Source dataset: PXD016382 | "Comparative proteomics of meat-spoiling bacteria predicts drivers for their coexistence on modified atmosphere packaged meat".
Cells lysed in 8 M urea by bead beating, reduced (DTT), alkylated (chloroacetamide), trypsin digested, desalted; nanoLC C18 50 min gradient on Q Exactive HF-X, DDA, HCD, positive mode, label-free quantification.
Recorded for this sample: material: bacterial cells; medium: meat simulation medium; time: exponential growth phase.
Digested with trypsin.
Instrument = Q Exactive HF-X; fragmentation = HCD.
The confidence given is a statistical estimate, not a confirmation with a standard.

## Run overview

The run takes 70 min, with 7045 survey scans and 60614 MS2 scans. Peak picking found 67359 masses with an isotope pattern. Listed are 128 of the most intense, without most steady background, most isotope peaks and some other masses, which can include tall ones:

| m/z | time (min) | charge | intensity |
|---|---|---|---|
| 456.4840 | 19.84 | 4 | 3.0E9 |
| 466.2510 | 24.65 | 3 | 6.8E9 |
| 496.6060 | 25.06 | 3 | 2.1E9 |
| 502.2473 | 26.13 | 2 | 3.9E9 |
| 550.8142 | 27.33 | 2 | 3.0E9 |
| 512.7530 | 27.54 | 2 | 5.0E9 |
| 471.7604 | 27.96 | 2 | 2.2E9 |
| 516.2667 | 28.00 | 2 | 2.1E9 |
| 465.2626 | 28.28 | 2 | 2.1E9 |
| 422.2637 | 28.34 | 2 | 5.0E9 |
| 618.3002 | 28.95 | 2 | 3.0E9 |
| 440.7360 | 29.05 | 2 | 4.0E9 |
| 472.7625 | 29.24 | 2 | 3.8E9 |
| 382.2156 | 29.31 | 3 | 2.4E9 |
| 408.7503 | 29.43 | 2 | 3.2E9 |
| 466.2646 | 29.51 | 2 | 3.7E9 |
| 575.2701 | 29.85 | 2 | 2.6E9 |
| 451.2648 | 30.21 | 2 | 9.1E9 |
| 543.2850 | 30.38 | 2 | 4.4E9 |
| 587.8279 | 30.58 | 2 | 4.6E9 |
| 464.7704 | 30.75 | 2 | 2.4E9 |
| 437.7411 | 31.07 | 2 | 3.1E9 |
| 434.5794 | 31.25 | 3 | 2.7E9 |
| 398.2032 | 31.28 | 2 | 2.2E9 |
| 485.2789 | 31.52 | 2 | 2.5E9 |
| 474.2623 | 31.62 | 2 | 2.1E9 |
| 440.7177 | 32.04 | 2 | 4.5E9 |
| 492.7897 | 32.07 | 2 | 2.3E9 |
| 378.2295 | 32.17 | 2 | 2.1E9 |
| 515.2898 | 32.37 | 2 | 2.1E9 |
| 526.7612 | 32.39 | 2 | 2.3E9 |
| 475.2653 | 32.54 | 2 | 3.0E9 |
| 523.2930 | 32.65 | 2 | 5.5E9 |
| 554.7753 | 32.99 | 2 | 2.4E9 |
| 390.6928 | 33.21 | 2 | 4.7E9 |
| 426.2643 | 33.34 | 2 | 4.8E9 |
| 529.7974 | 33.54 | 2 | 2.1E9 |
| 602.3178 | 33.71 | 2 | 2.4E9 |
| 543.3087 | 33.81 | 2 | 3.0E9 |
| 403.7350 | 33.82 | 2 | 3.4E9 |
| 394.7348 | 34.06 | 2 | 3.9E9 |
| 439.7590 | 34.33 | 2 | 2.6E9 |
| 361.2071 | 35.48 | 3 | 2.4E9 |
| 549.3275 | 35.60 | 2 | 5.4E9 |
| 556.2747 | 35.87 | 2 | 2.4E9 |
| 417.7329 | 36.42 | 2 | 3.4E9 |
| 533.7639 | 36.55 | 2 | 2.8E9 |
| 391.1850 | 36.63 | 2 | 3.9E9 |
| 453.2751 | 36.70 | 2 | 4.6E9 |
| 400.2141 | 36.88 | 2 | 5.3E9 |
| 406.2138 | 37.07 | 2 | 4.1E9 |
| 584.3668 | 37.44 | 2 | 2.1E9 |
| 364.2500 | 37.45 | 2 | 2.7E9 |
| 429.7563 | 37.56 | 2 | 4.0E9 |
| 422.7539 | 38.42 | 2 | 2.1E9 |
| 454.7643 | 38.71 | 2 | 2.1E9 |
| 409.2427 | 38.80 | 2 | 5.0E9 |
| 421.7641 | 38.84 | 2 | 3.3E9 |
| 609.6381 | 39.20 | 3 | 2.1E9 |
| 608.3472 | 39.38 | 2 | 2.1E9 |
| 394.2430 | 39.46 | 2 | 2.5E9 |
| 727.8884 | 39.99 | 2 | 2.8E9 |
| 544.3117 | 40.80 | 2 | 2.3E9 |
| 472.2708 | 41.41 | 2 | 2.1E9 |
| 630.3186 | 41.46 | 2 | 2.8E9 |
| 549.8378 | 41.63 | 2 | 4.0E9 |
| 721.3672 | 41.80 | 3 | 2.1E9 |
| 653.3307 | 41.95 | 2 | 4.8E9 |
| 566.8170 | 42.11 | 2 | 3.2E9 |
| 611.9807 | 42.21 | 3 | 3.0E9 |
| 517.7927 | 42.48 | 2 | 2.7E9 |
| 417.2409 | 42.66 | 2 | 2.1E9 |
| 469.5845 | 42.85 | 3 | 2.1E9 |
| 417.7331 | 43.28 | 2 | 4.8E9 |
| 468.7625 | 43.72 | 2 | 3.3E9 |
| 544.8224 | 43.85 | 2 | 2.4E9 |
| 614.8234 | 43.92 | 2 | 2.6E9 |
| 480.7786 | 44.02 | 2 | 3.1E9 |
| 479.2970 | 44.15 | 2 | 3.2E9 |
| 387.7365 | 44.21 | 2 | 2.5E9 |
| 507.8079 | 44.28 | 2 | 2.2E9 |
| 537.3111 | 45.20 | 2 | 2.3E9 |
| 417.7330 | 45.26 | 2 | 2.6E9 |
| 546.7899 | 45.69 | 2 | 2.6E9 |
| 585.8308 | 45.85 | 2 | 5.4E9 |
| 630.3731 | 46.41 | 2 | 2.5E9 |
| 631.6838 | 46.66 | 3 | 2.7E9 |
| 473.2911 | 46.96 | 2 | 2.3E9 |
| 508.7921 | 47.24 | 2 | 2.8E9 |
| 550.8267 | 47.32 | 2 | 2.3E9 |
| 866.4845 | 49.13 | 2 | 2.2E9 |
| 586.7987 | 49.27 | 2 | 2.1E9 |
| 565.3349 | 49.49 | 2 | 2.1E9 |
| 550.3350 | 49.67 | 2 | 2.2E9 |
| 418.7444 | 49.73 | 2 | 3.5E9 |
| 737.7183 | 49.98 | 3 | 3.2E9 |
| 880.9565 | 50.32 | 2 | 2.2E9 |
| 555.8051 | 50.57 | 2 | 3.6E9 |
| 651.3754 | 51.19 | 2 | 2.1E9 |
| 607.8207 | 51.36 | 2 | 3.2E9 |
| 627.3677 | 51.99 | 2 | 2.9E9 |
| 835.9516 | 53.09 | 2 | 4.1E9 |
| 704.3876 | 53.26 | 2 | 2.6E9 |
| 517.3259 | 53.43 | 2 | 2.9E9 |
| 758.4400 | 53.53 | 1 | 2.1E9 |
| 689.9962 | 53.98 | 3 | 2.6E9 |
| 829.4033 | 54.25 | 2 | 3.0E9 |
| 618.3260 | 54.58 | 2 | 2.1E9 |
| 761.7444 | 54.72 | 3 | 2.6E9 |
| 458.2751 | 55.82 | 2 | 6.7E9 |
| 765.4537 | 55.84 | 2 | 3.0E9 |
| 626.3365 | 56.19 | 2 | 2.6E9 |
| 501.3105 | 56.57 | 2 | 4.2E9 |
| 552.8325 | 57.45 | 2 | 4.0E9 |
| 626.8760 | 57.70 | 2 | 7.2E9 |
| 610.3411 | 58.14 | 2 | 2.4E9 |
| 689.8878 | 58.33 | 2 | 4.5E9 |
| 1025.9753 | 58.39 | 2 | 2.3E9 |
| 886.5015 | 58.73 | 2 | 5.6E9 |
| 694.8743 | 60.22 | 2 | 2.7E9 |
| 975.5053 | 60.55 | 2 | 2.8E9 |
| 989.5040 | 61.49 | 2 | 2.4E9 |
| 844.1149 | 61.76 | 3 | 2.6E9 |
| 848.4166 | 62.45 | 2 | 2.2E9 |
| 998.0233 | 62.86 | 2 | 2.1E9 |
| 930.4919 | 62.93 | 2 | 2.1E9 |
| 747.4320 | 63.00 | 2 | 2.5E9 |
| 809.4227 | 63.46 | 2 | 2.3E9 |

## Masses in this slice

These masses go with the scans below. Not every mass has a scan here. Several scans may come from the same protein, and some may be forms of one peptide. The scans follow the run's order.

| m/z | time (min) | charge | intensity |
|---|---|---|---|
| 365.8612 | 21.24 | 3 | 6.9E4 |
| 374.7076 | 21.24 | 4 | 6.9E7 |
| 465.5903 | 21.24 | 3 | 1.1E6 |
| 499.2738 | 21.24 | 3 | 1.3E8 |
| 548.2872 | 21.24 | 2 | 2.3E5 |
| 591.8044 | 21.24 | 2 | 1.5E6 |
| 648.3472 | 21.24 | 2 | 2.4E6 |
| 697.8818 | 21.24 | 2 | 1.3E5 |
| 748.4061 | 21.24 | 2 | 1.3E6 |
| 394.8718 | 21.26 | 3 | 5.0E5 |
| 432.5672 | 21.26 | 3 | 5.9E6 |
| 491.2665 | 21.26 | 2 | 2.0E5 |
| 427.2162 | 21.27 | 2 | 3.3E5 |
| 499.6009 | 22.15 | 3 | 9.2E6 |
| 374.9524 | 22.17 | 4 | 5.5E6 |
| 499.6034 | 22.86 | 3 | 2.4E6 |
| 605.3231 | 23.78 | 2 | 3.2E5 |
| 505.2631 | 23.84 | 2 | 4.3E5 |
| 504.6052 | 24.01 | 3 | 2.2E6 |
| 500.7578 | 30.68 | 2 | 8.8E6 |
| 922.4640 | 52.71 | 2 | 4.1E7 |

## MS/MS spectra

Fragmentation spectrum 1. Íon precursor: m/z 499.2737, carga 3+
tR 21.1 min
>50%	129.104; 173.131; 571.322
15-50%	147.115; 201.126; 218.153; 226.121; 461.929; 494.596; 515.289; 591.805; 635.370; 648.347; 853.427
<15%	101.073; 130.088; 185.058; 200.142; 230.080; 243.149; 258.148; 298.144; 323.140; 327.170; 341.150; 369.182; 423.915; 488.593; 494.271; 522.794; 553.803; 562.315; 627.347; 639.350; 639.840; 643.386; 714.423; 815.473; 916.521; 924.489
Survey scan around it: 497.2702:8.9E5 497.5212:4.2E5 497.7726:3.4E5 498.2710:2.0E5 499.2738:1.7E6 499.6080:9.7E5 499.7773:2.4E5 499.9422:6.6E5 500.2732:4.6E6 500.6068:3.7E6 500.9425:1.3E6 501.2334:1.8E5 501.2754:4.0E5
Call: TVLSNKPEQGHASK
Certainty: strong, 90%
Could also be: none close
Protein: Large ribosomal subunit protein uL3 (rplC, A0A9Q3SXV7)
What each peak is:
Q immonium	101.073
y1-H2O	129.104
y1-NH3	130.088
y1	147.115
a2	173.131
b2	201.126
b5	515.289
y11^2	591.805
y12-NH3^2	639.840
b6	643.386
y12^2	648.347
y8	853.427

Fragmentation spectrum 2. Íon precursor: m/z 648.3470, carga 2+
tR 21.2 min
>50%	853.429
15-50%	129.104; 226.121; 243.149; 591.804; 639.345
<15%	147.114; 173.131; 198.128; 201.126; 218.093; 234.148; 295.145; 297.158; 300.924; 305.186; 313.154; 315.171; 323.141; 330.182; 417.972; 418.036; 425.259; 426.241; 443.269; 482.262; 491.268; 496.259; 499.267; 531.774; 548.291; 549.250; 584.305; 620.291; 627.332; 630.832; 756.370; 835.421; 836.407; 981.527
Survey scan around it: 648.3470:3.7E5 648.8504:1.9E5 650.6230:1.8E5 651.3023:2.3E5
Compared with scan 1, this peptide measures about 200.12 Da lighter. Shared peaks include scan 1's y1, y8 and y11^2. Moved by the same mass, divided by the ion's charge: scan 1's b5 to 315.171 (b3 here), b6 to 443.269 (b4 here), y12^2 to 548.291 (y10^2 here).
Call: LSNKPEQGHASK
Certainty: very strong, 99%
Could also be: none close
Protein: Large ribosomal subunit protein uL3 (rplC, A0A9Q3SXV7)
What each peak is:
y1-H2O	129.104
y1	147.114
a2	173.131
b2	201.126
y2	234.148
internal-NK	243.149
b3-H2O	297.158
y3	305.186
b3	315.171
internal-SNK	330.182
b4-H2O	425.259
b4-NH3	426.241
b4	443.269
y9-H2O^2	482.262
y9^2	491.268
b9^2	496.259
y5	499.267
b10^2	531.774
y10^2	548.291
internal-PEQGH	549.250
y11^2	591.804
internal-PEQGHA	620.291
y6	627.332
parent-H2O^2	639.345
y7	756.370
y8-H2O	835.421
y8-NH3	836.407
y8	853.429
y9	981.527

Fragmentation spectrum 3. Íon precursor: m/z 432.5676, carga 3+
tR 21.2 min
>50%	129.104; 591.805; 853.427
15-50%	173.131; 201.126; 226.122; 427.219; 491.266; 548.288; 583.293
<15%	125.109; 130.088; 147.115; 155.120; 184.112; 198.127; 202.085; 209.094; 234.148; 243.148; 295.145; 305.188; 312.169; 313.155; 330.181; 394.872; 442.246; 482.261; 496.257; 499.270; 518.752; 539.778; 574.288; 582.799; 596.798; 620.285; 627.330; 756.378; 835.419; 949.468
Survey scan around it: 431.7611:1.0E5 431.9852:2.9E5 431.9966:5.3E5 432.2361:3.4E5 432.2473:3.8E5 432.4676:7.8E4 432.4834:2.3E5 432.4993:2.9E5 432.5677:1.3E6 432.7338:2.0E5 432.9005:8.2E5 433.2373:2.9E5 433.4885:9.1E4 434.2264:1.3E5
Same neutral mass as scan 2, in a different charge state and at about the same time. The peaks in common include that scan's y3, y5, y6, y7, y8, y9^2, y10^2 and y11^2.
Call: LSNKPEQGHASK
Certainty: very strong, 99%
Could also be: none close
Protein: Large ribosomal subunit protein uL3 (rplC, A0A9Q3SXV7)
What each peak is:
y1-H2O	129.104
y1-NH3	130.088
y1	147.115
a2	173.131
b2	201.126
internal-SN	202.085
y2	234.148
internal-NK	243.148
y3	305.188
internal-SNK-H2O	312.169
internal-SNK	330.181
y11^3	394.872
y8^2	427.219
y4	442.246
y9-H2O^2	482.261
y9^2	491.266
b9^2	496.257
y5	499.270
y10-NH3^2	539.778
y10^2	548.288
y11-H2O^2	582.799
y11-NH3^2	583.293
y11^2	591.805
internal-PEQGHA	620.285
y6	627.330
y7	756.378
y8-H2O	835.419
y8	853.427

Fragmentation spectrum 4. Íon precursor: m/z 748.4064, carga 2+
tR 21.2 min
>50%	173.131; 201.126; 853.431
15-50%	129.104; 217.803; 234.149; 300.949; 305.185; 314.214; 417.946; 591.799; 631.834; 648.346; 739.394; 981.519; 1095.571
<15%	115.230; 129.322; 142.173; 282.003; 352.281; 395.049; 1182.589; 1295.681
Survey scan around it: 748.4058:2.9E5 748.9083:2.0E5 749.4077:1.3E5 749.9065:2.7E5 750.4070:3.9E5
The same neutral mass as scan 1, at another charge and at about the same time. The peaks in common include that scan's b2, y8, y11^2 and y12^2.
Call: TVLSNKPEQGHASK
Certainty: very strong, 99%
Could also be: none close
Protein: Large ribosomal subunit protein uL3 (rplC, A0A9Q3SXV7)
What each peak is:
y1-H2O	129.104
a2	173.131
b2	201.126
y2	234.149
y3	305.185
b3	314.214
y11^2	591.799
b12^2	631.834
y12^2	648.346
parent-H2O^2	739.394
y8	853.431
y9	981.519
y10	1095.571
y11	1182.589
y12	1295.681

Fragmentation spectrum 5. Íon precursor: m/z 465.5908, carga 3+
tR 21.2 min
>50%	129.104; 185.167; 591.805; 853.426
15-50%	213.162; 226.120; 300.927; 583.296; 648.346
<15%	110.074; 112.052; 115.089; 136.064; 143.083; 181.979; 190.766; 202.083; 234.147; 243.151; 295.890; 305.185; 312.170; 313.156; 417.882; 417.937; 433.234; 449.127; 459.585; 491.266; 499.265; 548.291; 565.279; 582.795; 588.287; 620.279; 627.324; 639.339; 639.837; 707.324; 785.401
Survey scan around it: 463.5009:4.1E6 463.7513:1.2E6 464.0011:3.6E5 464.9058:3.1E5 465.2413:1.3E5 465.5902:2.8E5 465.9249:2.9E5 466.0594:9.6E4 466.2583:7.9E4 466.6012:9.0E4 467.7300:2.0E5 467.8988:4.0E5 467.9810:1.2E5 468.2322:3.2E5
Relative to scan 3, the neutral mass is about 99.07 Da heavier. Recurring here: scan 3's y2, y3, y5, y6, y8, y9^2, y10^2 and y11^2.
Call: VLSNKPEQGHASK
Certainty: very strong, 99%
Could also be: none close
Protein: Large ribosomal subunit protein uL3 (rplC, A0A9Q3SXV7)
What each peak is:
H immonium	110.074
y1-H2O	129.104
a2	185.167
internal-SN	202.083
b2	213.162
y2	234.147
y3	305.185
parent-H2O^3	459.585
y9^2	491.266
y5	499.265
y10^2	548.291
y11-H2O^2	582.795
y11-NH3^2	583.296
y11^2	591.805
y6	627.324
y12-H2O^2	639.339
y12-NH3^2	639.837
y12^2	648.346
y8	853.426

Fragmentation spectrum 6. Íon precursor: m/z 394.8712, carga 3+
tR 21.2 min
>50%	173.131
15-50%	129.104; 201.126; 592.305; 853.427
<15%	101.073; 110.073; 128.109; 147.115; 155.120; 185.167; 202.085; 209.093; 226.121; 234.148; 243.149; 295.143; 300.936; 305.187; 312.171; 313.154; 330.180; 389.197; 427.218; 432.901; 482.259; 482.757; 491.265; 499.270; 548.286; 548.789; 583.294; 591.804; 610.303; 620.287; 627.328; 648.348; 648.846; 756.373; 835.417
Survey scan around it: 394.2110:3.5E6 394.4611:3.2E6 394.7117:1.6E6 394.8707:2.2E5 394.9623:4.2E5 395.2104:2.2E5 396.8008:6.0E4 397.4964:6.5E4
Compared with scan 2, this peptide measures about 113.09 Da lighter. The two peak together, so the shorter may have broken off the longer in the ion source. The peaks in common include scan 2's y2, y3, y5, y6, y7, y8, y9^2 and y10^2. Moved by the same mass: that scan's b3 to 202.085 (b2 here), b4 to 330.180 (b3 here).
Call: SNKPEQGHASK
Certainty: very strong, 99%
Could also be: none close
Protein: Large ribosomal subunit protein uL3 (rplC, A0A9Q3SXV7)
What each peak is:
Q immonium	101.073
H immonium	110.073
y1-H2O	129.104
y1	147.115
b2	202.085
y2	234.148
y3	305.187
b3-H2O	312.171
b3-NH3	313.154
b3	330.180
parent-NH3^3	389.197
y8^2	427.218
y9-H2O^2	482.259
y9-NH3^2	482.757
y9^2	491.265
y5	499.270
y10^2	548.286
y10^2+i	548.789
parent^2	591.804
parent^2+i	592.305
y6-NH3	610.303
internal-PEQGHA	620.287
y6	627.328
y7	756.373
y8-H2O	835.417
y8	853.427

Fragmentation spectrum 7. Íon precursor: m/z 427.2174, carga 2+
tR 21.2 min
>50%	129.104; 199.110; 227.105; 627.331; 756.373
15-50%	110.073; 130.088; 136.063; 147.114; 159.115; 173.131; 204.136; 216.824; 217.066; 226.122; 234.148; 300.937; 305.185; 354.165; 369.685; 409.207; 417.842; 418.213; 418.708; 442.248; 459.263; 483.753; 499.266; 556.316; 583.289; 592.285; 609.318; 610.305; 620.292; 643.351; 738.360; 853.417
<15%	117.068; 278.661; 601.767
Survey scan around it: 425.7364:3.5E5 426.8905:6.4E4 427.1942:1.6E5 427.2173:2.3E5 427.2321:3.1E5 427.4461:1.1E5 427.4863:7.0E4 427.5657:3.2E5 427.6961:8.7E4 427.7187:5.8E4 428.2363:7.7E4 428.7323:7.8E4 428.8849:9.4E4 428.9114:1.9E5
Against scan 6, the neutral mass is about 329.17 Da lighter. Recurring here: that scan's y1, y2, y3, y5, y6 and y7.
Call: PEQGHASK
Certainty: very strong, 99%
Could also be: none close
Protein: Large ribosomal subunit protein uL3 (rplC, A0A9Q3SXV7)
What each peak is:
H immonium	110.073
y1-H2O	129.104
y1-NH3	130.088
y1	147.114
a2	199.110
b2	227.105
y2	234.148
y3	305.185
b7^2	354.165
y7-H2O^2	369.685
parent-H2O^2	418.213
parent-NH3^2	418.708
y4	442.248
y5	499.266
y6-H2O	609.318
y6-NH3	610.305
b6	620.292
y6	627.331
y7-H2O	738.360
y7	756.373

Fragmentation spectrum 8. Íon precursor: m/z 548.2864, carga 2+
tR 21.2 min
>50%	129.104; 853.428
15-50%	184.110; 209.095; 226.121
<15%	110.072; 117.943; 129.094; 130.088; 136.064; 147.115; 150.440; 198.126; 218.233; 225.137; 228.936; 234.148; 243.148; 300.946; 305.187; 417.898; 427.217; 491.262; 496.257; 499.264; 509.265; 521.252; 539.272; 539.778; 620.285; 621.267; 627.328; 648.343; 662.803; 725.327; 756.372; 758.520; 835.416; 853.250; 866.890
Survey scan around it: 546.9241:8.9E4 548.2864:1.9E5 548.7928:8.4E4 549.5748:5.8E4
Compared with scan 6, this peptide measures about 87.03 Da lighter. The two peak together, so the shorter may have broken off the longer in the ion source. Shared peaks include that scan's y2, y3, y5, y6, y7, y8, y8^2 and y9^2. Moved by the same mass: scan 6's b3 to 243.148 (b2 here).
Call: NKPEQGHASK
Certainty: very strong, 99%
Could also be: none close
Protein: Large ribosomal subunit protein uL3 (rplC, A0A9Q3SXV7)
What each peak is:
H immonium	110.072
y1-H2O	129.104
y1-NH3	130.088
y1	147.115
b2-H2O	225.137
b2-NH3	226.121
y2	234.148
b2	243.148
y3	305.187
y8^2	427.217
y9^2	491.262
y5	499.264
parent-NH3^2	539.778
internal-PEQGHA	620.285
y6	627.328
y7	756.372
y8-H2O	835.416
y8	853.428

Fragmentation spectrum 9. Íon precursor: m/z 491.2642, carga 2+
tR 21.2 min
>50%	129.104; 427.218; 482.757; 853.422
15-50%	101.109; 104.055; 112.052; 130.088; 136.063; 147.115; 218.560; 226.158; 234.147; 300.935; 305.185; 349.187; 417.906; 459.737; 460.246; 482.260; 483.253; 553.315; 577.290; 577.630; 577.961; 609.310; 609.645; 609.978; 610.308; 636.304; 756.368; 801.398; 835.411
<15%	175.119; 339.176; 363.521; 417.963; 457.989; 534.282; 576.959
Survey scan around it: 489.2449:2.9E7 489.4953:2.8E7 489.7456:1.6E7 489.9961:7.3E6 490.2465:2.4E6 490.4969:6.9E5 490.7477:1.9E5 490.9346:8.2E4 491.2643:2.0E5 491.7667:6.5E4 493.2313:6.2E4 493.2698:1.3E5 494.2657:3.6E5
Against scan 8, this peptide measures about 114.04 Da lighter. Shared peaks include that scan's y1, y2, y3, y7, y8 and y8^2.
Call: KPEQGHASK
Certainty: very strong, 99%
Could also be: none close
Protein: Large ribosomal subunit protein uL3 (rplC, A0A9Q3SXV7)
What each peak is:
a1	101.109
y1-H2O	129.104
y1-NH3	130.088
y1	147.115
b2	226.158
y2	234.147
y3	305.185
b6^2	339.176
y8^2	427.218
parent-H2O^2	482.260
parent-NH3^2	482.757
b4	483.253
y6-H2O	609.310
y6-NH3	610.308
y7	756.368
b8	835.411
y8	853.422

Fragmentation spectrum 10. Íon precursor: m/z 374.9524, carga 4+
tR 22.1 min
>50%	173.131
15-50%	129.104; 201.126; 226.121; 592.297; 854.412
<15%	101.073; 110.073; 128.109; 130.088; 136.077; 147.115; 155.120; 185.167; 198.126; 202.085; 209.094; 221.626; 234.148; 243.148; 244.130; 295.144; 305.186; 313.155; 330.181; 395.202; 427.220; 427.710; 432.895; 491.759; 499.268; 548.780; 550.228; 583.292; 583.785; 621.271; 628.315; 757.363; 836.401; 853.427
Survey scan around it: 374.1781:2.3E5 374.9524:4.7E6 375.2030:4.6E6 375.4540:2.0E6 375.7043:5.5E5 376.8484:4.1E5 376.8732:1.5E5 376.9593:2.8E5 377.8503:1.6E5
Compared with scan 1, this peptide measures about 0.98 Da heavier. Recurring here: that scan's b2 and y1. Shifted by that mass, divided by the ion's charge: that scan's y8 to 854.412, y11^2 to 592.297.
Call: TVLSNKPEQ[+0.9840]GHASK
Certainty: very strong, 99%
Could also be: none close
Protein: Large ribosomal subunit protein uL3 (rplC, A0A9Q3SXV7)
What each peak is:
H immonium	110.073
y1-H2O	129.104
y1-NH3	130.088
y1	147.115
a2	173.131
b2	201.126
internal-SN	202.085
y4^2	221.626
y2	234.148
internal-NK	243.148
y3	305.186
internal-SNK	330.181
y11^3	395.202
y8^2	427.710
y12^3	432.895
y9^2	491.759
y5	499.268
y10^2	548.780
y11-H2O^2	583.292
y11-NH3^2	583.785
y11^2	592.297
internal-PEQ[+0.9840]GHA	621.271
y6	628.315
y7	757.363
y8-H2O	836.401
y8	854.412

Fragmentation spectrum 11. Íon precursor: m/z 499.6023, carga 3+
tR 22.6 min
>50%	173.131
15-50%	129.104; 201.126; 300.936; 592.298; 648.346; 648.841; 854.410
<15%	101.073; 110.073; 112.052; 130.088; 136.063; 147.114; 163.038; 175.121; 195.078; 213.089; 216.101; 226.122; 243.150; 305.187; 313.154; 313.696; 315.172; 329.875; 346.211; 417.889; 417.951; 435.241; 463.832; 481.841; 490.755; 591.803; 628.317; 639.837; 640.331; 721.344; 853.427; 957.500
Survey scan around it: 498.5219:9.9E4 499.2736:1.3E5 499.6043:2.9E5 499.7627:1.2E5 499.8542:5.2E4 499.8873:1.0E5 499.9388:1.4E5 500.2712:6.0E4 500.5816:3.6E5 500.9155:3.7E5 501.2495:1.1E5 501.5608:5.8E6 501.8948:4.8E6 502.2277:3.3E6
Same neutral mass as scan 10, in a different charge state and at about the same time. A modification may sit on another residue here, which would move the fragments between the two sites. The peaks in common include that scan's b2, y1, y3 and y11^2.
Call: TVLSN[+0.9840]KPEQGHASK
Certainty: weak, 55%
Could also be: TVLSNKPEQ[+0.9840]GHASK, very weak, 25%
Too few site-determining ions to place the modification firmly.
Protein: Large ribosomal subunit protein uL3 (rplC, A0A9Q3SXV7)
What each peak is for the first candidate:
Q immonium	101.073
H immonium	110.073
y1-H2O	129.104
y1-NH3	130.088
y1	147.114
a2	173.131
b2	201.126
y3	305.187
b9-H2O^2	490.755
y11^2	592.298
y12-H2O^2	639.837
y12-NH3^2	640.331
y12^2	648.841
y8	853.427

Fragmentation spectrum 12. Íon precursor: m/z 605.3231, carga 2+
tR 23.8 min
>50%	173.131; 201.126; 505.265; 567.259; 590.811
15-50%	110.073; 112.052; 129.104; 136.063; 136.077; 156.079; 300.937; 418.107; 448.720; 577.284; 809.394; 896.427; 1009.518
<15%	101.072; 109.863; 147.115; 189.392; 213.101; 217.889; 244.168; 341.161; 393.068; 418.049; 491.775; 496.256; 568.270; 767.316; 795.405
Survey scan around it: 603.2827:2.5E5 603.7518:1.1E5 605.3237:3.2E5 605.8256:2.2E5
Relative to scan 4, the neutral mass is about 286.17 Da lighter. The peaks in common include that scan's b2. Moved by the same mass, divided by the ion's charge: that scan's y8 to 567.259 (y5 here), y10 to 809.394 (y7 here), y11 to 896.427 (y8 here), y11^2 to 448.720 (y8^2 here), y12 to 1009.518 (y9 here).
Call: TVLSNKPEQGH
Certainty: very strong, 99%
Could also be: none close
Protein: Large ribosomal subunit protein uL3 (rplC, A0A9Q3SXV7)
What each peak is:
Q immonium	101.072
H immonium	110.073
y1	156.079
a2	173.131
b2	201.126
y2	213.101
y3	341.161
y8^2	448.720
y9-H2O^2	496.256
y9^2	505.265
y5	567.259
y7	809.394
y8	896.427
y9	1009.518

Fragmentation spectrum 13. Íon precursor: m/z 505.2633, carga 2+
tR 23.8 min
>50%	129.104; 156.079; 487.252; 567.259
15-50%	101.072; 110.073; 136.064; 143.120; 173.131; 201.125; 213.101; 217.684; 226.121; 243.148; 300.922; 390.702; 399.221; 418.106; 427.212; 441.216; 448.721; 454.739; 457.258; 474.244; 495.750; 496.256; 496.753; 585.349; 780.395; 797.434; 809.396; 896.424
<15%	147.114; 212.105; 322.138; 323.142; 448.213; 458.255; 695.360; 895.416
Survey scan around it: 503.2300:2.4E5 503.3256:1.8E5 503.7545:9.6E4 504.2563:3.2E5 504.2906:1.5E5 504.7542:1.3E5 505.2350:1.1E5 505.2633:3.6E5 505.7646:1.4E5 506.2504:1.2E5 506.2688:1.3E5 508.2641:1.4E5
Compared with scan 12, this peptide measures about 200.12 Da lighter. Recurring here: scan 12's y1, y2, y5, y7, y8 and y8^2.
Call: LSNKPEQGH
Certainty: very strong, 99%
Could also be: none close
Protein: Large ribosomal subunit protein uL3 (rplC, A0A9Q3SXV7)
What each peak is:
Q immonium	101.072
H immonium	110.073
y1	156.079
a2	173.131
b2	201.125
y2	213.101
internal-NK	243.148
b7-NH3^2	390.702
b7^2	399.221
y8^2	448.721
parent-H2O^2	496.256
parent-NH3^2	496.753
y5	567.259
y6	695.360
b7-NH3	780.395
b7	797.434
y7	809.396
y8	896.424

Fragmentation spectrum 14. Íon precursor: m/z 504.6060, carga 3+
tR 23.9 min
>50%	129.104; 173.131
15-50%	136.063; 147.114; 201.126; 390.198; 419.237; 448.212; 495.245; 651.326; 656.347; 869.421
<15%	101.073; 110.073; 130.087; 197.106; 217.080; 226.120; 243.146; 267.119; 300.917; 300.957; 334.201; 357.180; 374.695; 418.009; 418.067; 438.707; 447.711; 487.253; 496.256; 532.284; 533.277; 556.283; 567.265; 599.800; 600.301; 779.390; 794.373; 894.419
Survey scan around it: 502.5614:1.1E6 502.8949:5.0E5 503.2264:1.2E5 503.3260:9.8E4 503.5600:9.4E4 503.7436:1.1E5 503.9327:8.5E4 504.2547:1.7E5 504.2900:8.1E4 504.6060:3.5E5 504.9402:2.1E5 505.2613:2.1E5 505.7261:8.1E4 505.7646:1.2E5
Call: TVLSNKPEQGH[+15.9949]ASK
Certainty: very weak, 20%
Could also be: TVLSNKP[+15.9949]EQGHASK, very weak, 15%
Too few site-determining ions to place the modification firmly.
Protein: Large ribosomal subunit protein uL3 (rplC, A0A9Q3SXV7), if the peptide is right
What each peak is for the first candidate:
Q immonium	101.073
H immonium	110.073
y1-H2O	129.104
y1-NH3	130.087
y1	147.114
a2	173.131
b2	201.126
y10^2	556.283
y11^2	599.800
y11^2+i	600.301
y12^2	656.347
y8	869.421

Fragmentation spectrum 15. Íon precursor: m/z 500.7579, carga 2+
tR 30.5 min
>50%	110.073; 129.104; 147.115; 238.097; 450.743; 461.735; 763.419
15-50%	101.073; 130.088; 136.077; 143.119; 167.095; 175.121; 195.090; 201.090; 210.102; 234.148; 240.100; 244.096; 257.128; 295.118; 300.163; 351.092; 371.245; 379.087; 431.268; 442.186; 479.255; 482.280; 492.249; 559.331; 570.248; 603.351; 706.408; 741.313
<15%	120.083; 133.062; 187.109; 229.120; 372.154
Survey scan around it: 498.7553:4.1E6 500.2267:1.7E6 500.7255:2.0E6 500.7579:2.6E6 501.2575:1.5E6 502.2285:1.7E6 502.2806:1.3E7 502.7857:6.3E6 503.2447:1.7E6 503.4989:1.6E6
Call: [+43.0058]-GHGFQGNIK
Certainty: strong, 85%
Could also be: none close
Protein: Large ribosomal subunit protein uL3 (rplC, A0A9Q3SXV7)
What each peak is:
Q immonium	101.073
H immonium	110.073
F immonium	120.083
y1-H2O	129.104
y1-NH3	130.088
y1	147.115
internal-HG-CO	167.095
internal-HG	195.090
a2	210.102
b2	238.097
b3	295.118
y4	431.268
b4	442.186
y8^2	450.743
parent-NH3^2	492.249
y5	559.331
b5	570.248
b7	741.313
y7	763.419

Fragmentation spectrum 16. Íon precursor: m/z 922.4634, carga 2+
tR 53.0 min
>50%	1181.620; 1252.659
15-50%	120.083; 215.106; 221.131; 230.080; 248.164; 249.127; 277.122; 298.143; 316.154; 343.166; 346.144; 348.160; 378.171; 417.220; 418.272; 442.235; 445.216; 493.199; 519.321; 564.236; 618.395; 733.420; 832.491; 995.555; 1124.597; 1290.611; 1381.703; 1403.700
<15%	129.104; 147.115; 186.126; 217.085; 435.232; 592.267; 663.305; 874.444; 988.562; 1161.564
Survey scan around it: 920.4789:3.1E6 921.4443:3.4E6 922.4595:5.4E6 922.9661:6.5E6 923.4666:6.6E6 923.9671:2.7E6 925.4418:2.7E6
Call: VDTFEAGEYVDVTGITK
Certainty: very strong, 99%
Could also be: none close
Protein: Large ribosomal subunit protein uL3 (rplC, A0A9Q3SXV7)
What each peak is:
F immonium	120.083
y1-H2O	129.104
y1	147.115
b2	215.106
internal-DT	217.085
internal-TF-CO	221.131
y2	248.164
internal-TF	249.127
internal-FE	277.122
b3-H2O	298.143
b3	316.154
internal-FEA	348.160
internal-TFE	378.171
y4	418.272
b4-H2O	445.216
internal-DTFE	493.199
y5	519.321
b5	592.267
y6	618.395
b6	663.305
y7	733.420
y8	832.491
y9	995.555
y10	1124.597
y11	1181.620
y12	1252.659
y13	1381.703

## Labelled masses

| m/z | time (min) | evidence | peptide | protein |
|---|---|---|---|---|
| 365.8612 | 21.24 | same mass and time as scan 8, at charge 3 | NKPEQGHASK | rplC |
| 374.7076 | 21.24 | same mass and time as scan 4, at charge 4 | TVLSNKPEQGHASK | rplC |
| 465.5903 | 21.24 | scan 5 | VLSNKPEQGHASK | rplC |
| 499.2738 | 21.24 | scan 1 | TVLSNKPEQGHASK | rplC |
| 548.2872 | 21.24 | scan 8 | NKPEQGHASK | rplC |
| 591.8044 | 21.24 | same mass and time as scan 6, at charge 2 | SNKPEQGHASK | rplC |
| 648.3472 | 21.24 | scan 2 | LSNKPEQGHASK | rplC |
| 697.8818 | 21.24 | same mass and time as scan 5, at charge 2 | VLSNKPEQGHASK | rplC |
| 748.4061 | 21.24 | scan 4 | TVLSNKPEQGHASK | rplC |
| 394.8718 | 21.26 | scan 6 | SNKPEQGHASK | rplC |
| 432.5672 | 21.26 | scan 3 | LSNKPEQGHASK | rplC |
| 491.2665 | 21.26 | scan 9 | KPEQGHASK | rplC |
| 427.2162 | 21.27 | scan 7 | PEQGHASK | rplC |
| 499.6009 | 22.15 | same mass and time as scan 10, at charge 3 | TVLSNKPEQ[+0.9840]GHASK | rplC |
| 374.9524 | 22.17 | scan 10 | TVLSNKPEQ[+0.9840]GHASK | rplC |
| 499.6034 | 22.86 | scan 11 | TVLSN[+0.9840]KPEQGHASK (site uncertain) | rplC |
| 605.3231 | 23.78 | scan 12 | TVLSNKPEQGH | rplC |
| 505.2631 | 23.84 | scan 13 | LSNKPEQGH | rplC |
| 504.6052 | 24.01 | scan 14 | TVLSNKPEQGH[+15.9949]ASK (only a guess) | rplC, if the peptide is right |
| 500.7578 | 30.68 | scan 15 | [+43.0058]-GHGFQGNIK | rplC |
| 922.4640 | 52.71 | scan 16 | VDTFEAGEYVDVTGITK | rplC |

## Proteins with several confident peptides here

- Scans 1, 2, 3, 4, 5, 6, 7, 8, 9, 10, 11, 12, 13, 15 and 16: 11 peptides of Large ribosomal subunit protein uL3 (rplC, A0A9Q3SXV7). These scans cover residues 58-71 and 98-123 of its 227 residues. Scan 14 may belong here too.